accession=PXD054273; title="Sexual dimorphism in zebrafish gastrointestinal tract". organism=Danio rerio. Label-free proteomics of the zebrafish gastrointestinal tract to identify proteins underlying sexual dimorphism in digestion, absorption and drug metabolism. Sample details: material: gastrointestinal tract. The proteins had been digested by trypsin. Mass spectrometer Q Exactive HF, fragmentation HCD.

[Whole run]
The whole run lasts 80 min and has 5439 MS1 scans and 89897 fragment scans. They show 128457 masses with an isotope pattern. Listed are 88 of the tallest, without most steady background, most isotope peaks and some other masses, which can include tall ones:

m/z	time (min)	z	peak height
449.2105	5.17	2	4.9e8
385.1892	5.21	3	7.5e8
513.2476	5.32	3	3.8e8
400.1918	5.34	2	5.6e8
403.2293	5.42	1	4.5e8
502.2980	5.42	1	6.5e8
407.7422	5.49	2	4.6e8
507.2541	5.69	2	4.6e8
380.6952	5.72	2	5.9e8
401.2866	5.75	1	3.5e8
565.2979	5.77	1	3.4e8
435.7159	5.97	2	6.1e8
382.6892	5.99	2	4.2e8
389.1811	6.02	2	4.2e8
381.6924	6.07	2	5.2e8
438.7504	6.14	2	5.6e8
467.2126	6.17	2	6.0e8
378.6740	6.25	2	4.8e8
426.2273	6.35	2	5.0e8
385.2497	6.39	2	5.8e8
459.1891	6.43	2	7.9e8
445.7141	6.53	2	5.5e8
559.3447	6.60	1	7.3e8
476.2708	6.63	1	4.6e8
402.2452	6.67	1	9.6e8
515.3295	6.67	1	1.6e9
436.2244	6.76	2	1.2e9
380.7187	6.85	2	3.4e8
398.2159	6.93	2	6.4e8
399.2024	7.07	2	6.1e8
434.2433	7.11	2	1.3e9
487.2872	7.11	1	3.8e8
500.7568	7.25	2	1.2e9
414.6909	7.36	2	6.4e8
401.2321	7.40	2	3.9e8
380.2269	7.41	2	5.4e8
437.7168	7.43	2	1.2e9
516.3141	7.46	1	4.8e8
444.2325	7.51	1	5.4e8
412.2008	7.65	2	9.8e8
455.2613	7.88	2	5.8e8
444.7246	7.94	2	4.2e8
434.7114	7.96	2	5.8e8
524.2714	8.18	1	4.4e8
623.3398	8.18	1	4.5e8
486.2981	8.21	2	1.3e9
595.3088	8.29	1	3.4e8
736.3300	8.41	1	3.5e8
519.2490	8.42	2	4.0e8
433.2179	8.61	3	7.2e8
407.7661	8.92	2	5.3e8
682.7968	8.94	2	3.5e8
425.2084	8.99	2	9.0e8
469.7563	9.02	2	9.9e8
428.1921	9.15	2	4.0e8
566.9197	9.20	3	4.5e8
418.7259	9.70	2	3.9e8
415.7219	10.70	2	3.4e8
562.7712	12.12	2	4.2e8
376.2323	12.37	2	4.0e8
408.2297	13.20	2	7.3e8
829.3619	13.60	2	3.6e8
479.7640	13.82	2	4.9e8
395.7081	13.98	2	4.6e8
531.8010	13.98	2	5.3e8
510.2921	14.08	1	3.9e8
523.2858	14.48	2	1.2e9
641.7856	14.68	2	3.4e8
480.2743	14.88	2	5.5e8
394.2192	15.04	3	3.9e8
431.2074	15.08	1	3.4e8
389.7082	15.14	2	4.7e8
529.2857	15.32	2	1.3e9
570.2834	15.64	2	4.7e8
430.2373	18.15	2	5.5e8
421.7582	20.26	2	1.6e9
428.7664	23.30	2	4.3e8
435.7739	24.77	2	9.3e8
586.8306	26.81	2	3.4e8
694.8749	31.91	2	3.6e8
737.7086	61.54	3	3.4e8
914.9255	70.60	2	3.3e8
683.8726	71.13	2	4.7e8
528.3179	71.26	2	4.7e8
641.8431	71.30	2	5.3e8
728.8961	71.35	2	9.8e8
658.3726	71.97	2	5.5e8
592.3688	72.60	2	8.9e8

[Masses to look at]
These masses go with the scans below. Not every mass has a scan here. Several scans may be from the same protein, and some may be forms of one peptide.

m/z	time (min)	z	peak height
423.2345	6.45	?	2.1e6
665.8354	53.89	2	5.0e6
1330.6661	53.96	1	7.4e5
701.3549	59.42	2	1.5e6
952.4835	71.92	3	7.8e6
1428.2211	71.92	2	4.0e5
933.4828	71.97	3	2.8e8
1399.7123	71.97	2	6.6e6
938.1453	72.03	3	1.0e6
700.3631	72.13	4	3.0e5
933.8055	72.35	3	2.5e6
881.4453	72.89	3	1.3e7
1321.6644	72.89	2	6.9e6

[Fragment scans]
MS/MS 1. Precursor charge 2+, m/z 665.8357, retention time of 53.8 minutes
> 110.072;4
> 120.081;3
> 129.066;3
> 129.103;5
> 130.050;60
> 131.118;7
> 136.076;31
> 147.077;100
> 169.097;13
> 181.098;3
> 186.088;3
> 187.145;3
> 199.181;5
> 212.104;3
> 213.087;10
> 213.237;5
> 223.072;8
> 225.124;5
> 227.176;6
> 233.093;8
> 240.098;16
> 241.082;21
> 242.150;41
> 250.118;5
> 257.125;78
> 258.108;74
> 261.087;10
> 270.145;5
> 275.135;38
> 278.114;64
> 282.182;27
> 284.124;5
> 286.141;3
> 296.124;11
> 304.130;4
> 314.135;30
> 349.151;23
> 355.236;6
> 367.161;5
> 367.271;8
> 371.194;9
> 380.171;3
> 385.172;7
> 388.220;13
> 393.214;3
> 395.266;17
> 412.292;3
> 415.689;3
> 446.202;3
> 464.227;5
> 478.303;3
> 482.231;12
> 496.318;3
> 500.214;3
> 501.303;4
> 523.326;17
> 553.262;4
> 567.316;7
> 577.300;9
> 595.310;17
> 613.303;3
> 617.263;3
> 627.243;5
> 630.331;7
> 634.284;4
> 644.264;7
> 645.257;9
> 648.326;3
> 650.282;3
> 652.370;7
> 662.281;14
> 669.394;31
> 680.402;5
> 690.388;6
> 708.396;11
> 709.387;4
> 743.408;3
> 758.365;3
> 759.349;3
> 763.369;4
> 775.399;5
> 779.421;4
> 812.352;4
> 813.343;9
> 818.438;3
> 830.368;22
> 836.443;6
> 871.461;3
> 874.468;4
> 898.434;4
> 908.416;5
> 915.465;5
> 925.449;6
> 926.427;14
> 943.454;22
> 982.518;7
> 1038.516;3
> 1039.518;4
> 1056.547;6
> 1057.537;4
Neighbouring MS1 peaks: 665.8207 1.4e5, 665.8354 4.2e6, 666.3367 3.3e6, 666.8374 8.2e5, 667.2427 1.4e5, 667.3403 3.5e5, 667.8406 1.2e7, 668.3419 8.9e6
Peptide: YNAPDTPALLQQ
ID confidence: 99%
Identified fragments: {"y_1-H2O": 129.066, "y_1-NH3": 130.050, "imm. Y": 136.076, "y_1": 147.077, "int AP": 169.097, "int NA": 186.088, "int LL-CO": 199.181, "int PD": 213.087, "int LL": 227.176, "int LQ": 242.150, "a_2": 250.118, "y_2-H2O": 257.125, "y_2-NH3": 258.108, "b_2-NH3": 261.087, "int TPA": 270.145, "y_2": 275.135, "b_2": 278.114, "int PAL": 282.182, "int APD": 284.124, "int PDT-H2O": 296.124, "int PDT": 314.135, "b_3": 349.151, "int LLQ": 355.236, "y_3-NH3": 371.194, "int APDT": 385.172, "y_3": 388.220, "int PALL": 395.266, "b_4": 446.202, "y_4": 501.303, "int PALLQ": 523.326, "int PDTPAL": 595.310, "a_6": 634.284, "b_6-H2O": 644.264, "b_6-NH3": 645.257, "y_6-NH3": 652.370, "b_6": 662.281, "y_6": 669.394, "b_8-H2O": 812.352, "b_8-NH3": 813.343, "b_8": 830.368, "a_9": 915.465, "b_9-H2O": 925.449, "b_9-NH3": 926.427, "b_9": 943.454, "y_9": 982.518, "b_10-NH3": 1039.518, "b_10": 1056.547}

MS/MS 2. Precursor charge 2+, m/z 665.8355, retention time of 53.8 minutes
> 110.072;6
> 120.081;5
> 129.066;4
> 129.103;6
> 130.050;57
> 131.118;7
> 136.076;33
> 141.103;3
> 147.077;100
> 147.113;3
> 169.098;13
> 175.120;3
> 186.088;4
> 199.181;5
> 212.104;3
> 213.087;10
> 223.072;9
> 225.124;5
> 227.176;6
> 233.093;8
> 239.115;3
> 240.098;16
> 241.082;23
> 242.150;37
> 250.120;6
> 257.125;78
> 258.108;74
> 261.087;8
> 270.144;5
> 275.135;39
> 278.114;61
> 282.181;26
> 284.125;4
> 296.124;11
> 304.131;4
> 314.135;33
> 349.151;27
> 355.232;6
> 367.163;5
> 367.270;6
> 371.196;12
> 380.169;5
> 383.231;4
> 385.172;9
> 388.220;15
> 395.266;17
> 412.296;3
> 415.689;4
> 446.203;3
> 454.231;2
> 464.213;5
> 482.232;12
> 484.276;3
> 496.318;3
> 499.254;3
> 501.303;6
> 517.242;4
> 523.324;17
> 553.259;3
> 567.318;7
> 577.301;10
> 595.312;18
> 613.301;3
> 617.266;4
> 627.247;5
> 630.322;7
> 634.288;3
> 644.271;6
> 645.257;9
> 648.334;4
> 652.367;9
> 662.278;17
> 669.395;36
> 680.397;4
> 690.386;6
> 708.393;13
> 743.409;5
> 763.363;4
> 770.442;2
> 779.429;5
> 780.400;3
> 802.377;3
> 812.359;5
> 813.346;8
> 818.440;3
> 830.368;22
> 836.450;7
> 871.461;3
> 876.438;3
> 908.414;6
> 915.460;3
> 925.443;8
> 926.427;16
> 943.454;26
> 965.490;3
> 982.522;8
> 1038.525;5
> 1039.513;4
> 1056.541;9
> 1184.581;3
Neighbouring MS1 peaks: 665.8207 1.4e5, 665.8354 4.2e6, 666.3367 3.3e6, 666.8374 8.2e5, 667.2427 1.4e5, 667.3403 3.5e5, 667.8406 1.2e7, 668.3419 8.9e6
The same precursor as scan 1 and at about the same time. Recurring here: scan 1's b_9, b_10, y_1, y_2, y_3, y_4, y_6 and y_9.
Peptide: YNAPDTPALLQQ
ID confidence: 99%
Identified fragments: {"y_1-H2O": 129.066, "y_1-NH3": 130.050, "imm. Y": 136.076, "int AP-CO": 141.103, "y_1": 147.077, "int AP": 169.098, "int NA": 186.088, "int LL-CO": 199.181, "int PD": 213.087, "int LL": 227.176, "int LQ": 242.150, "a_2": 250.120, "y_2-H2O": 257.125, "y_2-NH3": 258.108, "b_2-NH3": 261.087, "int TPA": 270.144, "y_2": 275.135, "b_2": 278.114, "int PAL": 282.181, "int APD": 284.125, "int PDT-H2O": 296.124, "int PDT": 314.135, "b_3": 349.151, "int LLQ": 355.232, "y_3-NH3": 371.196, "int TPAL": 383.231, "int APDT": 385.172, "y_3": 388.220, "int PALL": 395.266, "b_4": 446.203, "y_4-NH3": 484.276, "y_4": 501.303, "int PALLQ": 523.324, "int PDTPAL": 595.312, "a_6": 634.288, "b_6-H2O": 644.271, "b_6-NH3": 645.257, "y_6-NH3": 652.367, "b_6": 662.278, "y_6": 669.395, "y_7": 770.442, "a_8": 802.377, "b_8-H2O": 812.359, "b_8-NH3": 813.346, "b_8": 830.368, "a_9": 915.460, "b_9-H2O": 925.443, "b_9-NH3": 926.427, "b_9": 943.454, "y_9-NH3": 965.490, "y_9": 982.522, "b_10-H2O": 1038.525, "b_10-NH3": 1039.513, "b_10": 1056.541}

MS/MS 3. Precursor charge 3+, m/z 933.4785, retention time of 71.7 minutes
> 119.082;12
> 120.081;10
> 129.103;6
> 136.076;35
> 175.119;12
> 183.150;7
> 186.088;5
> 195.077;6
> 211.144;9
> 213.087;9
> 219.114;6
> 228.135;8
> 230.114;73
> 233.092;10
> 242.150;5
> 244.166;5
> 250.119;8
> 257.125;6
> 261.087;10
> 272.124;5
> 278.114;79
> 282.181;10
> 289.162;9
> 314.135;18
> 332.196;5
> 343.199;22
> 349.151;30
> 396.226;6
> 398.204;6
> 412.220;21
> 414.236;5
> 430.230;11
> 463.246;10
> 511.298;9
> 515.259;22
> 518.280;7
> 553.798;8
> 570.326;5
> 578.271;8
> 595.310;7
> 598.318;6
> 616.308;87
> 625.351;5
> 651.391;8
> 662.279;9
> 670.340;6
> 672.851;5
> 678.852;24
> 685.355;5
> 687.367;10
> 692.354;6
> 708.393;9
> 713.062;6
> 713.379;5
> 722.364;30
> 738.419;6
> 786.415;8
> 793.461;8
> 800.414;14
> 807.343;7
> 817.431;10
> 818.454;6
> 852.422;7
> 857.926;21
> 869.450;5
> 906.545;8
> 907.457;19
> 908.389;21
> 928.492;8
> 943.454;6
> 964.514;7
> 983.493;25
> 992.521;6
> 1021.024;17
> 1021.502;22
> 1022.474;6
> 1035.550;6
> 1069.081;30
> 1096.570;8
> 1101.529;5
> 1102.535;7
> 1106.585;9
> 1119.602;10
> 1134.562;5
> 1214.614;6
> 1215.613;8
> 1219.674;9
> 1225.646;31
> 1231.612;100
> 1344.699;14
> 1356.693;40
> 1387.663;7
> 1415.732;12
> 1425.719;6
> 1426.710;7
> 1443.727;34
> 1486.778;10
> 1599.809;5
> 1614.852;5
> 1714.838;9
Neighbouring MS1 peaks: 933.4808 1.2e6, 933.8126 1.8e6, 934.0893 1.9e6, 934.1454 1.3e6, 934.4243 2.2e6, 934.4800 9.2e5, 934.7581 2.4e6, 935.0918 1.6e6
Relative to scan 1, the neutral mass is about 1467.76 Da heavier. The peaks in common include that scan's b_2, b_3, b_6 and b_9.
Peptide: YNAPDTPALLQQAALPLLTNDDC[Carbamidomethyl]KR
ID confidence: 99%
Identified fragments: {"imm. Y": 136.076, "y_1": 175.119, "a_2": 250.119, "b_2-NH3": 261.087, "b_2": 278.114, "int PAL": 282.181, "int PDT": 314.135, "b_3": 349.151, "y_3": 463.246, "y_4": 578.271, "int PDTPAL": 595.310, "y_10++": 616.308, "b_6": 662.279, "y_11++": 672.851, "y_6": 807.343, "y_22+++": 817.431, "y_7": 908.389, "y_16++": 928.492, "b_9": 943.454, "y_19++": 1069.081, "y_20++": 1119.602, "y_9": 1134.562, "y_22++": 1225.646, "y_10": 1231.612, "y_11": 1344.699, "y_12": 1415.732, "y_13": 1486.778}

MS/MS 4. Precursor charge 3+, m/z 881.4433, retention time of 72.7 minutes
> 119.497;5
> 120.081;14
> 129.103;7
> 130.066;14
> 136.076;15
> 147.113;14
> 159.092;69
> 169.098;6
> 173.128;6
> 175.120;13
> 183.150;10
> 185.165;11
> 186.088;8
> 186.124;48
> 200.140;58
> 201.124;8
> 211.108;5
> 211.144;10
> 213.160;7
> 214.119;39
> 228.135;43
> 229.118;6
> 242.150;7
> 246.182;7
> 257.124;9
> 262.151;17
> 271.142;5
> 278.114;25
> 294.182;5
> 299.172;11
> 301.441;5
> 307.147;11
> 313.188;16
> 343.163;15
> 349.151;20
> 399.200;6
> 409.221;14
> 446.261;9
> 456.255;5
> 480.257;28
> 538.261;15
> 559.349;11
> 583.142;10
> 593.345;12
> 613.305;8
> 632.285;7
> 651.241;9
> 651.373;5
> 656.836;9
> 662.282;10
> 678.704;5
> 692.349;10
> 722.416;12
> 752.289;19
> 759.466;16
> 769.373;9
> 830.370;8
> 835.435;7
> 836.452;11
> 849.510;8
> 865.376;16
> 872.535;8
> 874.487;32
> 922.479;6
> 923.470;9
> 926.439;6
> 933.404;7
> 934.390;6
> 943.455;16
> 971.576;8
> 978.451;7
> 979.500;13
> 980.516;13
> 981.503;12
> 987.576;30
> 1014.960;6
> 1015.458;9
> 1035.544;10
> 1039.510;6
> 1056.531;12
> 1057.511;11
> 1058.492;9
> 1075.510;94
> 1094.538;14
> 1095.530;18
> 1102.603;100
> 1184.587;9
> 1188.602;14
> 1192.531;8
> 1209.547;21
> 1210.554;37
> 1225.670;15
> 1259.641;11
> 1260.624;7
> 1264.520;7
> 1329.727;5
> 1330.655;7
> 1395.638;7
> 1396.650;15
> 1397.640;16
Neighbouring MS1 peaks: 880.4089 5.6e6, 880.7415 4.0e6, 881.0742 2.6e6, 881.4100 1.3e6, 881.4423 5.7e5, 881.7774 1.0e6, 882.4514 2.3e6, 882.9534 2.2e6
Against scan 3, the neutral mass is about 156.11 Da lighter. Shared peaks include scan 3's b_2, b_3, b_6 and b_9. Moved by the same mass: scan 3's y_3 to 307.147 (y_2 here), y_6 to 651.241 (y_5 here), y_7 to 752.289 (y_6 here), y_9 to 978.451 (y_8 here), y_10 to 1075.510 (y_9 here).
Peptide: YNAPDTPALLQQAALPLLTNDDC[Carbamidomethyl]K
ID confidence: 99%
Identified fragments: {"y_1-H2O": 129.103, "imm. Y": 136.076, "y_1": 147.113, "int QAA": 271.142, "b_2": 278.114, "y_2": 307.147, "b_3": 349.151, "int QQAA": 399.200, "y_9++": 538.261, "y_5": 651.241, "y_12-H2O++": 656.836, "b_6": 662.282, "y_6": 752.289, "b_8": 830.370, "y_7": 865.376, "b_9-NH3": 926.439, "b_9": 943.455, "y_8": 978.451, "b_10-NH3": 1039.510, "b_10": 1056.531, "y_9-H2O": 1057.511, "y_9-NH3": 1058.492, "y_9": 1075.510, "b_11": 1184.587, "y_10": 1188.602, "y_11": 1259.641, "y_12": 1330.655}

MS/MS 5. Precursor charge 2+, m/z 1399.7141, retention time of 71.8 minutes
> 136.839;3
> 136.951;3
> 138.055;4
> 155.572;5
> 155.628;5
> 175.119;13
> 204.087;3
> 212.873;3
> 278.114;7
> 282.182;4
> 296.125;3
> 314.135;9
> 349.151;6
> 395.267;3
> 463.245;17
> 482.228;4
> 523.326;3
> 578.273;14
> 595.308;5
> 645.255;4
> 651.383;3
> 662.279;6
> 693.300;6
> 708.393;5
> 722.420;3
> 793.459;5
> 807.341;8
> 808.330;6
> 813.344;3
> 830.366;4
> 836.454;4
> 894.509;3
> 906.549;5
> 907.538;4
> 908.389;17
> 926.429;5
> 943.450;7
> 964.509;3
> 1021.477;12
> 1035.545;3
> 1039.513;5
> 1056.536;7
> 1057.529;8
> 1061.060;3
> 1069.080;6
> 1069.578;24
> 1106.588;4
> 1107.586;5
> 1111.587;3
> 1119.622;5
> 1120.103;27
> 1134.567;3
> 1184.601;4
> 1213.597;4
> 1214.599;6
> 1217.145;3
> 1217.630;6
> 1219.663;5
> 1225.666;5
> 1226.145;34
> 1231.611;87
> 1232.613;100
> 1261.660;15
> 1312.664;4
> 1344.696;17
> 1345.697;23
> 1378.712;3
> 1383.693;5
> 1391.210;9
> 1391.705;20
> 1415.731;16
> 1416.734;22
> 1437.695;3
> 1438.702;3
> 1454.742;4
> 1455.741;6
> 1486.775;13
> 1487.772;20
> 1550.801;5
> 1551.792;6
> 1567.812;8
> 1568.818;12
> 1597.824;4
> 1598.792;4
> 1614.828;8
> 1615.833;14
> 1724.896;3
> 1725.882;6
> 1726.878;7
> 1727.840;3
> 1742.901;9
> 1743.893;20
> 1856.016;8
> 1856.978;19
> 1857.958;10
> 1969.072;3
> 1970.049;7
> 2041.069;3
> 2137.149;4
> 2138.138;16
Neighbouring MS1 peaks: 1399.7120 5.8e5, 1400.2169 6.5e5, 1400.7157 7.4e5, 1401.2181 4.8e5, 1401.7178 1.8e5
The same neutral mass as scan 3, in a different charge state and at about the same time. Shared peaks include scan 3's y_6, y_7, y_9, y_10, y_11, y_12, y_13 and y_19++.
Peptide: YNAPDTPALLQQAALPLLTNDDC[Carbamidomethyl]KR
ID confidence: 99%
Identified fragments: {"y_1": 175.119, "b_2": 278.114, "int PAL": 282.182, "int PDT-H2O": 296.125, "int PDT": 314.135, "b_3": 349.151, "int PALL": 395.267, "y_3": 463.245, "int PDTPA": 482.228, "int PALLQ": 523.326, "y_4": 578.273, "int PDTPAL": 595.308, "b_6-NH3": 645.255, "int PALLQQ": 651.383, "b_6": 662.279, "y_5": 693.300, "y_6": 807.341, "b_8-NH3": 813.344, "b_8": 830.366, "y_7": 908.389, "b_9-NH3": 926.429, "b_9": 943.450, "y_8": 1021.477, "b_10-NH3": 1039.513, "b_10": 1056.536, "y_19++": 1069.080, "y_9": 1134.567, "b_11": 1184.601, "y_10-H2O": 1213.597, "y_10": 1231.611, "y_10 isotope": 1232.613, "b_12": 1312.664, "y_11": 1344.696, "y_11 isotope": 1345.697, "b_13": 1383.693, "p-NH3++": 1391.210, "p-NH3++ isotope": 1391.705, "y_12": 1415.731, "y_12 isotope": 1416.734, "b_14-NH3": 1437.695, "b_14-NH3 isotope": 1438.702, "b_14": 1454.742, "b_14 isotope": 1455.741, "y_13": 1486.775, "y_13 isotope": 1487.772, "b_15-NH3": 1550.801, "b_15-NH3 isotope": 1551.792, "b_15": 1567.812, "b_15 isotope": 1568.818, "y_14": 1614.828, "y_14 isotope": 1615.833, "y_15-H2O": 1724.896, "y_15": 1742.901, "y_17": 1969.072, "y_19": 2137.149}

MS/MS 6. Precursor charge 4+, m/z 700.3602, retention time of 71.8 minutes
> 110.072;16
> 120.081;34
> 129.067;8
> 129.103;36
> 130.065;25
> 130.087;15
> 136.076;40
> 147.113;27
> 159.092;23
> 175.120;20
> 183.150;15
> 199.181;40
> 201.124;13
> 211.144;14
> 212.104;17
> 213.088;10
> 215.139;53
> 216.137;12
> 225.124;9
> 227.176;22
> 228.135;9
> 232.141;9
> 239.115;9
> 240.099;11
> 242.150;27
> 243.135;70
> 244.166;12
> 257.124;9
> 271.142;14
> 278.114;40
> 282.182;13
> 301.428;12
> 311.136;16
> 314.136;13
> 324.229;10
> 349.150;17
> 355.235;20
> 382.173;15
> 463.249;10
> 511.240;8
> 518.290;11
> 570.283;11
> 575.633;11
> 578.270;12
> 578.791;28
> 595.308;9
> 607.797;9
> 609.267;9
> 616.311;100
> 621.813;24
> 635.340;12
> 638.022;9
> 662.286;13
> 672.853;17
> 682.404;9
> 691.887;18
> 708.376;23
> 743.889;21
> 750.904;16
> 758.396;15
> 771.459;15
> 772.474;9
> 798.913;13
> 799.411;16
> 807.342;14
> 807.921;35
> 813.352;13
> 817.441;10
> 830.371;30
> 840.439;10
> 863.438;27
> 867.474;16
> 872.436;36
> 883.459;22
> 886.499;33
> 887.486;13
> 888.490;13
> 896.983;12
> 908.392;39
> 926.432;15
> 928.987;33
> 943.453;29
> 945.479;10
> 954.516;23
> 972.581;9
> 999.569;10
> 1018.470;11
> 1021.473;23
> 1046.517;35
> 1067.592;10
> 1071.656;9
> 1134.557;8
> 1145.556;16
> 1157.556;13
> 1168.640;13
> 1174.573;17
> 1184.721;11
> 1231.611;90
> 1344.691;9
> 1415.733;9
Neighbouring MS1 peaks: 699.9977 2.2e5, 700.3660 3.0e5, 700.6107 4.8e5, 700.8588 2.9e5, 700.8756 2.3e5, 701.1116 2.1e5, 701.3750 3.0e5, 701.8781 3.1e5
The same neutral mass as scan 5, in a different charge state and at about the same time. Recurring here: scan 5's y_4, y_6, y_7, y_8, y_9, y_10, y_11 and y_12.
Peptide: YNAPDTPALLQQAALPLLTNDDC[Carbamidomethyl]KR
ID confidence: 99%
Identified fragments: {"imm. Y": 136.076, "y_1": 175.120, "int QAA": 271.142, "b_2": 278.114, "int PAL": 282.182, "int PDT": 314.136, "int LPL": 324.229, "b_3": 349.150, "int LLQ": 355.235, "y_3": 463.249, "y_8++": 511.240, "y_4": 578.270, "int PDTPAL": 595.308, "y_10-NH3++": 607.797, "y_10++": 616.311, "b_6": 662.286, "y_11++": 672.853, "y_12++": 708.376, "y_13++": 743.889, "y_14-H2O++": 798.913, "y_14-NH3++": 799.411, "y_6": 807.342, "y_14++": 807.921, "b_8-NH3": 813.352, "y_22+++": 817.441, "b_8": 830.371, "y_15-NH3++": 863.438, "y_7": 908.392, "b_9-NH3": 926.432, "b_9": 943.453, "y_8": 1021.473, "y_9": 1134.557, "y_10": 1231.611, "y_11": 1344.691, "y_12": 1415.733}
Probable second peptide in the scan: IEIEDAM[Oxidation]LTLSGQHSIIGR [z=3] - y_2 232.141, b_2 243.135, y_6 682.404, y_9 954.516, y_10 1067.592, y_11 1168.640

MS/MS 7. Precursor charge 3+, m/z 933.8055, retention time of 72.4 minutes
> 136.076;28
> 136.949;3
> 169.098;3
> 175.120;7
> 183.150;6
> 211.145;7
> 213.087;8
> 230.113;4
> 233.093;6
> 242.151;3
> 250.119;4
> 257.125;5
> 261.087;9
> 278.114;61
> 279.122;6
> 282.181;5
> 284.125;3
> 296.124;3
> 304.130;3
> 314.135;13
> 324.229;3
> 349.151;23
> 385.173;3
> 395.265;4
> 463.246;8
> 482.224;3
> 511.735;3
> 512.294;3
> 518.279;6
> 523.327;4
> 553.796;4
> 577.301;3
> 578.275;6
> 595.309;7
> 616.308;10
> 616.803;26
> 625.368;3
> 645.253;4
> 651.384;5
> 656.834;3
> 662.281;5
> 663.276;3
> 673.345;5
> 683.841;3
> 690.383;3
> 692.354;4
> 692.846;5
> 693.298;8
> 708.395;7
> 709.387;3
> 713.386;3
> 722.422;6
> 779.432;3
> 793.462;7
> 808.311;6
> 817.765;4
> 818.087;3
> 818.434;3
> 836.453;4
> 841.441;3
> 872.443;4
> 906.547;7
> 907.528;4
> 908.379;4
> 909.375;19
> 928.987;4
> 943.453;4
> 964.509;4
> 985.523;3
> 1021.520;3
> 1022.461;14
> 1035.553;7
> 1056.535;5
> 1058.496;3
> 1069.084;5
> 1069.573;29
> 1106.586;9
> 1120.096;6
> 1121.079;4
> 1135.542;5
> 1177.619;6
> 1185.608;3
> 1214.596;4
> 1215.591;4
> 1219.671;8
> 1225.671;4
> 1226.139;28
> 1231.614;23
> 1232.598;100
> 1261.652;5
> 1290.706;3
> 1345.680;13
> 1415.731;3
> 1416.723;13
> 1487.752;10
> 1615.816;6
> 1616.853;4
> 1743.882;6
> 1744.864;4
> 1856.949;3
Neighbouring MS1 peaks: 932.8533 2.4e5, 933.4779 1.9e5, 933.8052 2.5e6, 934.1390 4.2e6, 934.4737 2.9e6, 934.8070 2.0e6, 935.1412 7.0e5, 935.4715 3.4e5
Relative to scan 3, this peptide measures about 0.98 Da heavier. Shared peaks include that scan's b_2, b_3, b_6, b_9, y_1, y_3 and y_4. Shifted by that mass, divided by the ion's charge: scan 3's y_7 to 909.375, y_9 to 1135.542, y_10 to 1232.598, y_10++ to 616.803, y_11 to 1345.680.
Peptide: YNAPDTPALLQQAALPLLTN[Deamidated]DDC[Carbamidomethyl]KR
ID confidence: 98%
Identified fragments: {"imm. Y": 136.076, "int AP": 169.098, "y_1": 175.120, "int LP-CO": 183.150, "int LP": 211.145, "int PD": 213.087, "int LQ": 242.151, "a_2": 250.119, "int QQ": 257.125, "b_2-NH3": 261.087, "b_2": 278.114, "int PAL": 282.181, "int APD": 284.125, "int PDT-H2O": 296.124, "int PDT": 314.135, "int LPL": 324.229, "b_3": 349.151, "int APDT": 385.173, "int PALL": 395.265, "y_3": 463.246, "int PDTPA": 482.224, "y_8++": 511.735, "int PALLQ": 523.327, "y_4": 578.275, "int PDTPAL": 595.309, "y_10++": 616.803, "b_6-NH3": 645.253, "int PALLQQ": 651.384, "b_6": 662.281, "y_11++": 673.345, "y_5": 693.298, "y_23+++": 841.441, "y_15++": 872.443, "y_7": 909.375, "y_16++": 928.987, "b_9": 943.453, "y_17++": 985.523, "y_8": 1022.461, "b_10": 1056.535, "y_19++": 1069.573, "y_20++": 1120.096, "y_9": 1135.542, "y_21++": 1177.619, "y_10-H2O": 1214.596, "y_10-H2O isotope": 1215.591, "y_22++": 1226.139, "y_10": 1232.598, "y_23++": 1261.652, "y_11": 1345.680, "y_12": 1416.723, "y_13": 1487.752, "y_14": 1615.816, "y_15": 1743.882, "y_16": 1856.949}

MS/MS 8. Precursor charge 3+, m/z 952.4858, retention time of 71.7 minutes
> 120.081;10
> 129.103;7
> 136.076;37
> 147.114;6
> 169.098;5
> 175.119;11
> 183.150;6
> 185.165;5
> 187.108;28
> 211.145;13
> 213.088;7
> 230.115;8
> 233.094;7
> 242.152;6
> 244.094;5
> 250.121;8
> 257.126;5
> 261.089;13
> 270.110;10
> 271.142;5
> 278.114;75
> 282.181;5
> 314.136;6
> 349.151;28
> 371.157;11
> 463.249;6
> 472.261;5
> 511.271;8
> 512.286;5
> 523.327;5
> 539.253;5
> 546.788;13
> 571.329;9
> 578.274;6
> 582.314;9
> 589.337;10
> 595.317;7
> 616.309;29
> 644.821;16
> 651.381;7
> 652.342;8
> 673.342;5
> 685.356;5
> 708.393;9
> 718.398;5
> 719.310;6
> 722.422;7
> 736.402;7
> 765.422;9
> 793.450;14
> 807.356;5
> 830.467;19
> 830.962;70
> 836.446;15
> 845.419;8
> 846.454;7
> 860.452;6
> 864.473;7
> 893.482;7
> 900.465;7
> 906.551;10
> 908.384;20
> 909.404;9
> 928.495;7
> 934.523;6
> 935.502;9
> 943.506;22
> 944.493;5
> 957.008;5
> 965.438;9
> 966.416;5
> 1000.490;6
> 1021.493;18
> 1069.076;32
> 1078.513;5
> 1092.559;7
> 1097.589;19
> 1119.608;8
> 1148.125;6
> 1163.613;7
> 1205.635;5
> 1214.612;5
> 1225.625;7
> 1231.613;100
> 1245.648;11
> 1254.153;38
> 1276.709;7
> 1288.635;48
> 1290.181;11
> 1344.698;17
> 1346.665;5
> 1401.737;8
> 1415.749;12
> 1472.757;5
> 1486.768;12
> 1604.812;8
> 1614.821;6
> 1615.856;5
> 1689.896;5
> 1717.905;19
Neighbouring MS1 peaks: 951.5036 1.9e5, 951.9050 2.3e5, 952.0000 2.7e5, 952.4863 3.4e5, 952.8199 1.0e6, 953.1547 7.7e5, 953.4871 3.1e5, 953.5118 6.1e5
Compared with scan 3, this peptide measures about 57.02 Da heavier. Shared peaks include scan 3's y_10, y_10++, y_11, y_12, y_13, y_16++, y_19++ and y_20++. Shifted by that mass, divided by the ion's charge: that scan's b_6 to 719.310, b_9 to 1000.490, y_22++ to 1254.153.
Peptide: YNAPD[Carbamidomethyl]TPALLQQAALPLLTNDDC[Carbamidomethyl]KR
ID confidence: 70%
Identified fragments: {"imm. Y": 136.076, "int AP": 169.098, "y_1": 175.119, "int LP-CO": 183.150, "int LP": 211.145, "int LQ": 242.152, "a_2": 250.121, "int QQ": 257.126, "b_2-NH3": 261.089, "int PD[Carbamidomethyl]": 270.110, "int QAA": 271.142, "b_2": 278.114, "int PAL": 282.181, "b_3": 349.151, "int PD[Carbamidomethyl]T": 371.157, "y_3": 463.249, "int PALLQ": 523.327, "y_4": 578.274, "y_10++": 616.309, "int PALLQQ": 651.381, "b_6": 719.310, "y_6": 807.356, "y_7": 908.384, "y_16++": 928.495, "b_9": 1000.490, "y_8": 1021.493, "y_19++": 1069.076, "y_20++": 1119.608, "y_21++": 1205.635, "y_10": 1231.613, "y_22-NH3++": 1245.648, "y_22++": 1254.153, "y_11": 1344.698, "y_24++": 1346.665, "y_12": 1415.749, "y_13": 1486.768, "y_14": 1614.821}

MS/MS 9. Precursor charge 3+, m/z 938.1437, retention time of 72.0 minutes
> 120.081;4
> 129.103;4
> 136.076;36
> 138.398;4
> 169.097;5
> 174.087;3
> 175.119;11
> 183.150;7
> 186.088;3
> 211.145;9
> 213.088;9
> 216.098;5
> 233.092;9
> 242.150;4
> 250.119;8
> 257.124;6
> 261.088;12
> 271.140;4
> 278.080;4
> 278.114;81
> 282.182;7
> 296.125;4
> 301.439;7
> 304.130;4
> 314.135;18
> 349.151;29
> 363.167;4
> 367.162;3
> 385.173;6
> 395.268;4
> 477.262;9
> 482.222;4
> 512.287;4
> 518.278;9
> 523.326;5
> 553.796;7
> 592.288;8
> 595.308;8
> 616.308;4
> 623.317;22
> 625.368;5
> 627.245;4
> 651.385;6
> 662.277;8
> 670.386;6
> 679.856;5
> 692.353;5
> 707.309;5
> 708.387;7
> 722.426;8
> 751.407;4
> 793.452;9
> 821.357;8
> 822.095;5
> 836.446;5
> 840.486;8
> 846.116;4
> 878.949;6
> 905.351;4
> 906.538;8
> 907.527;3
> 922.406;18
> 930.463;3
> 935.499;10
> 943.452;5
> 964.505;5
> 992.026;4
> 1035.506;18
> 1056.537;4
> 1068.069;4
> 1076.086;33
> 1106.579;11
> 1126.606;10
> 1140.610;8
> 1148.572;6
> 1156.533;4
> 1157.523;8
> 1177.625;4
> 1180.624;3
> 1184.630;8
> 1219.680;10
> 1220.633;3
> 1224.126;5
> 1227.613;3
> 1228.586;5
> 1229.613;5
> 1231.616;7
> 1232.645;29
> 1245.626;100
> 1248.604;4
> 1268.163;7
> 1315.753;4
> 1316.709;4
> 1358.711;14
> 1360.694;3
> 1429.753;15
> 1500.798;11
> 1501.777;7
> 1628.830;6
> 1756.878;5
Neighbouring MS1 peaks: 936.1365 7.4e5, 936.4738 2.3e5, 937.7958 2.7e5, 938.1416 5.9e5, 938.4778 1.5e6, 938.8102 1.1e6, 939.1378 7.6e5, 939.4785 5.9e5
Against scan 3, the neutral mass is about 14.00 Da heavier. Shared peaks include scan 3's b_2, b_3, b_6, b_9 and y_1. Shifted by that mass, divided by the ion's charge: scan 3's y_6 to 821.357, y_7 to 922.406, y_9 to 1148.572, y_10 to 1245.626, y_10++ to 623.317.
Peptide: YNAPDTPALLQQAALPLLTNDDC[Carbamidomethyl]K[Methyl]R
ID confidence: 90%
Identified fragments: {"imm. Y": 136.076, "int AP": 169.097, "y_1": 175.119, "int LP-CO": 183.150, "int NA": 186.088, "int LP": 211.145, "int PD": 213.088, "int TN": 216.098, "int LQ": 242.150, "a_2": 250.119, "int QQ": 257.124, "b_2-NH3": 261.088, "int QAA": 271.140, "b_2": 278.114, "int PAL": 282.182, "int PDT-H2O": 296.125, "int PDT": 314.135, "b_3": 349.151, "int APDT": 385.173, "int PALL": 395.268, "y_3": 477.262, "int PDTPA": 482.222, "int PALLQ": 523.326, "y_4": 592.288, "int PDTPAL": 595.308, "y_10++": 623.317, "int PALLQQ": 651.385, "b_6": 662.277, "y_11++": 679.856, "y_5": 707.309, "y_6": 821.357, "y_22+++": 822.095, "y_15++": 878.949, "y_7": 922.406, "y_16++": 935.499, "b_9": 943.452, "y_17++": 992.026, "b_10": 1056.537, "y_19++": 1076.086, "y_20++": 1126.606, "y_9": 1148.572, "y_22-NH3++": 1224.126, "y_10-H2O": 1227.613, "y_10-NH3": 1228.586, "y_22++": 1232.645, "y_10": 1245.626, "y_23++": 1268.163, "y_11": 1358.711, "y_12": 1429.753, "y_13": 1500.798, "y_14": 1628.830}

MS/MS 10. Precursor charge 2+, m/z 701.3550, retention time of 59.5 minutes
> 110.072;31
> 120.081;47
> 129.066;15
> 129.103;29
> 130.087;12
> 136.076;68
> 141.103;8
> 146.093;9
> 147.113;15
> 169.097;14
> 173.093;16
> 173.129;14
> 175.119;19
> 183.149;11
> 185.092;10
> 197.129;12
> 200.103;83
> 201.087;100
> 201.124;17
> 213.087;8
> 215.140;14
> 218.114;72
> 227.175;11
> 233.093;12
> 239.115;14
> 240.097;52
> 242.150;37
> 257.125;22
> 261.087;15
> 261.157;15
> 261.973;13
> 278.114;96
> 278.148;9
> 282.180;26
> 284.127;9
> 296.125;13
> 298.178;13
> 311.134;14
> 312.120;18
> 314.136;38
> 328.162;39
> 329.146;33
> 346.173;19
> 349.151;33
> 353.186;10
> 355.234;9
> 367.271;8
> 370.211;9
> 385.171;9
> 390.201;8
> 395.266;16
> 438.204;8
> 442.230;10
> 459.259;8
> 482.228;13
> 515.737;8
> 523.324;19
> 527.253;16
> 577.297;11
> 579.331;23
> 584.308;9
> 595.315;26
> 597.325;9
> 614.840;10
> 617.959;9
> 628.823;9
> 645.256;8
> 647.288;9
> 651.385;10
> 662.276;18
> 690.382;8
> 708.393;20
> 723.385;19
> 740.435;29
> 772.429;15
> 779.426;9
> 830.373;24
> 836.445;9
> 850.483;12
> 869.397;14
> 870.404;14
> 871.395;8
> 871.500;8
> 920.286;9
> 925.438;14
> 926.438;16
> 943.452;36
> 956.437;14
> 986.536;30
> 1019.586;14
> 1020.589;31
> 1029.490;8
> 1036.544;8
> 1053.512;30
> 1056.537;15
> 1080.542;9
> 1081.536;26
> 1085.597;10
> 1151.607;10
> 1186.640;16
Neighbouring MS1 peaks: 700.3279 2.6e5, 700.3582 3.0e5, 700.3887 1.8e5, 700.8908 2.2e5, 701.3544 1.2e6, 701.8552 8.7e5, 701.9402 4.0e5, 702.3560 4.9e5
Against scan 1, this peptide measures about 71.04 Da heavier. Recurring here: that scan's b_2, b_3, b_6, b_8, b_9 and b_10. Shifted by that mass: that scan's y_1 to 218.114 (y_2 here), y_2 to 346.173 (y_3 here), y_3 to 459.259 (y_4 here), y_6 to 740.435 (y_7 here).
Peptide: YNAPDTPALLQQA
ID confidence: 99%
Identified fragments: {"imm. Y": 136.076, "y_2-H2O": 200.103, "y_2-NH3": 201.087, "y_2": 218.114, "b_2-NH3": 261.087, "b_2": 278.114, "int PAL": 282.180, "int APD": 284.127, "int PDT-H2O": 296.125, "int PDT": 314.136, "y_3-H2O": 328.162, "y_3-NH3": 329.146, "y_3": 346.173, "b_3": 349.151, "int LLQ": 355.234, "int LQQ": 370.211, "int APDT": 385.171, "int PALL": 395.266, "y_4-NH3": 442.230, "y_4": 459.259, "int PDTPA": 482.228, "int PALLQ": 523.324, "b_6-NH3": 645.256, "int PALLQQ": 651.385, "b_6": 662.276, "y_7": 740.435, "b_8": 830.373, "b_9-H2O": 925.438, "b_9-H2O isotope": 926.438, "b_9": 943.452, "b_10": 1056.537}

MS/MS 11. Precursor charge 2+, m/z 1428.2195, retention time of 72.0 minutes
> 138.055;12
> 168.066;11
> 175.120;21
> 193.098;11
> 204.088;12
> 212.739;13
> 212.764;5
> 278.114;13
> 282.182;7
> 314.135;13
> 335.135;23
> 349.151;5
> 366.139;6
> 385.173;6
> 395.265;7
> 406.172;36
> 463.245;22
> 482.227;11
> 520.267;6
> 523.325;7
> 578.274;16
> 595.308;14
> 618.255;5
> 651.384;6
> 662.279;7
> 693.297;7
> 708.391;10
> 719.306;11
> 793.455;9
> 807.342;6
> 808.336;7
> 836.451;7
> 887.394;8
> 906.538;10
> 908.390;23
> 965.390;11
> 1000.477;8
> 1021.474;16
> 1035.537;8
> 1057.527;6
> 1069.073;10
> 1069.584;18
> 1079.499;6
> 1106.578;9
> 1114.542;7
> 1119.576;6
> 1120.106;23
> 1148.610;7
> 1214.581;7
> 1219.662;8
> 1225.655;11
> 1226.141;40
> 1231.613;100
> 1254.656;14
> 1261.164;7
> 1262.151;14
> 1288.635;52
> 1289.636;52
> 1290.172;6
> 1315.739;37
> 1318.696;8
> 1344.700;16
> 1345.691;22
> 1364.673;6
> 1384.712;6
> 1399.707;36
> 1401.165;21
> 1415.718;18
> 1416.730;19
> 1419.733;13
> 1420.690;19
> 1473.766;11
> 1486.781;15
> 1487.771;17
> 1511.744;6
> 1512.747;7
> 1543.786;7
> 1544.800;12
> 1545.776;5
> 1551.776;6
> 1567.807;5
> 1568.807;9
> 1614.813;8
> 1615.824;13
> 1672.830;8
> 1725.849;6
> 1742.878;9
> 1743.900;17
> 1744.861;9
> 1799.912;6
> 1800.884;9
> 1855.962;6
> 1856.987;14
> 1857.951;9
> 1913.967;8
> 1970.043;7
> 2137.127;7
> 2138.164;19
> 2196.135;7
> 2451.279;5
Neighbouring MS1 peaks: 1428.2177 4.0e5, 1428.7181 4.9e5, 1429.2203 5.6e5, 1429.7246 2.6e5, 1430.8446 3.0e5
Against scan 3, this peptide measures about 57.01 Da heavier. The peaks in common include that scan's y_6, y_7, y_10, y_11, y_12, y_13, y_19++ and y_22++. Shifted by that mass: that scan's b_3 to 406.172, b_6 to 719.306, b_9 to 1000.477.
Peptide: [Carbamidomethyl]-YNAPDTPALLQQAALPLLTNDDC[Carbamidomethyl]KR
ID confidence: 75%
Identified fragments: {"y_1": 175.120, "a_1": 193.098, "int PAL": 282.182, "int PDT": 314.135, "b_2": 335.135, "int APDT": 385.173, "int PALL": 395.265, "b_3": 406.172, "y_3": 463.245, "int PDTPA": 482.227, "int PALLQ": 523.325, "y_4": 578.274, "int PDTPAL": 595.308, "b_5": 618.255, "int PALLQQ": 651.384, "y_5": 693.297, "b_6": 719.306, "y_6": 807.342, "b_8": 887.394, "y_7": 908.390, "b_9": 1000.477, "y_8": 1021.474, "y_19++": 1069.073, "y_19++ isotope": 1069.584, "y_10-NH3": 1214.581, "y_22++": 1225.655, "y_10": 1231.613, "y_23++": 1261.164, "y_11": 1344.700, "y_12": 1415.718, "y_12 isotope": 1416.730, "p-NH3++": 1419.733, "y_13": 1486.781, "b_14": 1511.744, "b_14 isotope": 1512.747, "y_14": 1614.813, "y_14 isotope": 1615.824, "y_15-NH3": 1725.849, "y_15": 1742.878, "y_16": 1855.962, "y_19": 2137.127}

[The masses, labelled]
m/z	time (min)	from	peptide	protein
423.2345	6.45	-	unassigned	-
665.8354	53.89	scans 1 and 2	YNAPDTPALLQQ	ctrb.1
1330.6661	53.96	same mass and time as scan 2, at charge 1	YNAPDTPALLQQ	ctrb.1
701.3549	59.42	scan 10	YNAPDTPALLQQA	ctrb.1
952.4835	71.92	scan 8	YNAPD[Carbamidomethyl]TPALLQQAALPLLTNDDC[Carbamidomethyl]KR (uncertain)	ctrb.1, if the peptide is right
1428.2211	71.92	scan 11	[Carbamidomethyl]-YNAPDTPALLQQAALPLLTNDDC[Carbamidomethyl]KR (uncertain)	ctrb.1, if the peptide is right
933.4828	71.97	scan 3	YNAPDTPALLQQAALPLLTNDDC[Carbamidomethyl]KR	ctrb.1
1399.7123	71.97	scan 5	YNAPDTPALLQQAALPLLTNDDC[Carbamidomethyl]KR	ctrb.1
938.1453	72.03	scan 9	YNAPDTPALLQQAALPLLTNDDC[Carbamidomethyl]K[Methyl]R	ctrb.1
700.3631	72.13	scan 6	YNAPDTPALLQQAALPLLTNDDC[Carbamidomethyl]KR	ctrb.1
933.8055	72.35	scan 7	YNAPDTPALLQQAALPLLTN[Deamidated]DDC[Carbamidomethyl]KR	ctrb.1
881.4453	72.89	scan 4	YNAPDTPALLQQAALPLLTNDDC[Carbamidomethyl]K	ctrb.1
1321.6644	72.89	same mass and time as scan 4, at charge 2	YNAPDTPALLQQAALPLLTNDDC[Carbamidomethyl]K	ctrb.1

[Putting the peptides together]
- Scans 1, 2, 3, 4, 5, 6, 7, 9 and 10: 4 peptides of chymotrypsin (ctrb.1, Q7SX97). These scans cover residues 164-188 of its 263 residues. Scans 8 and 11 may belong here too.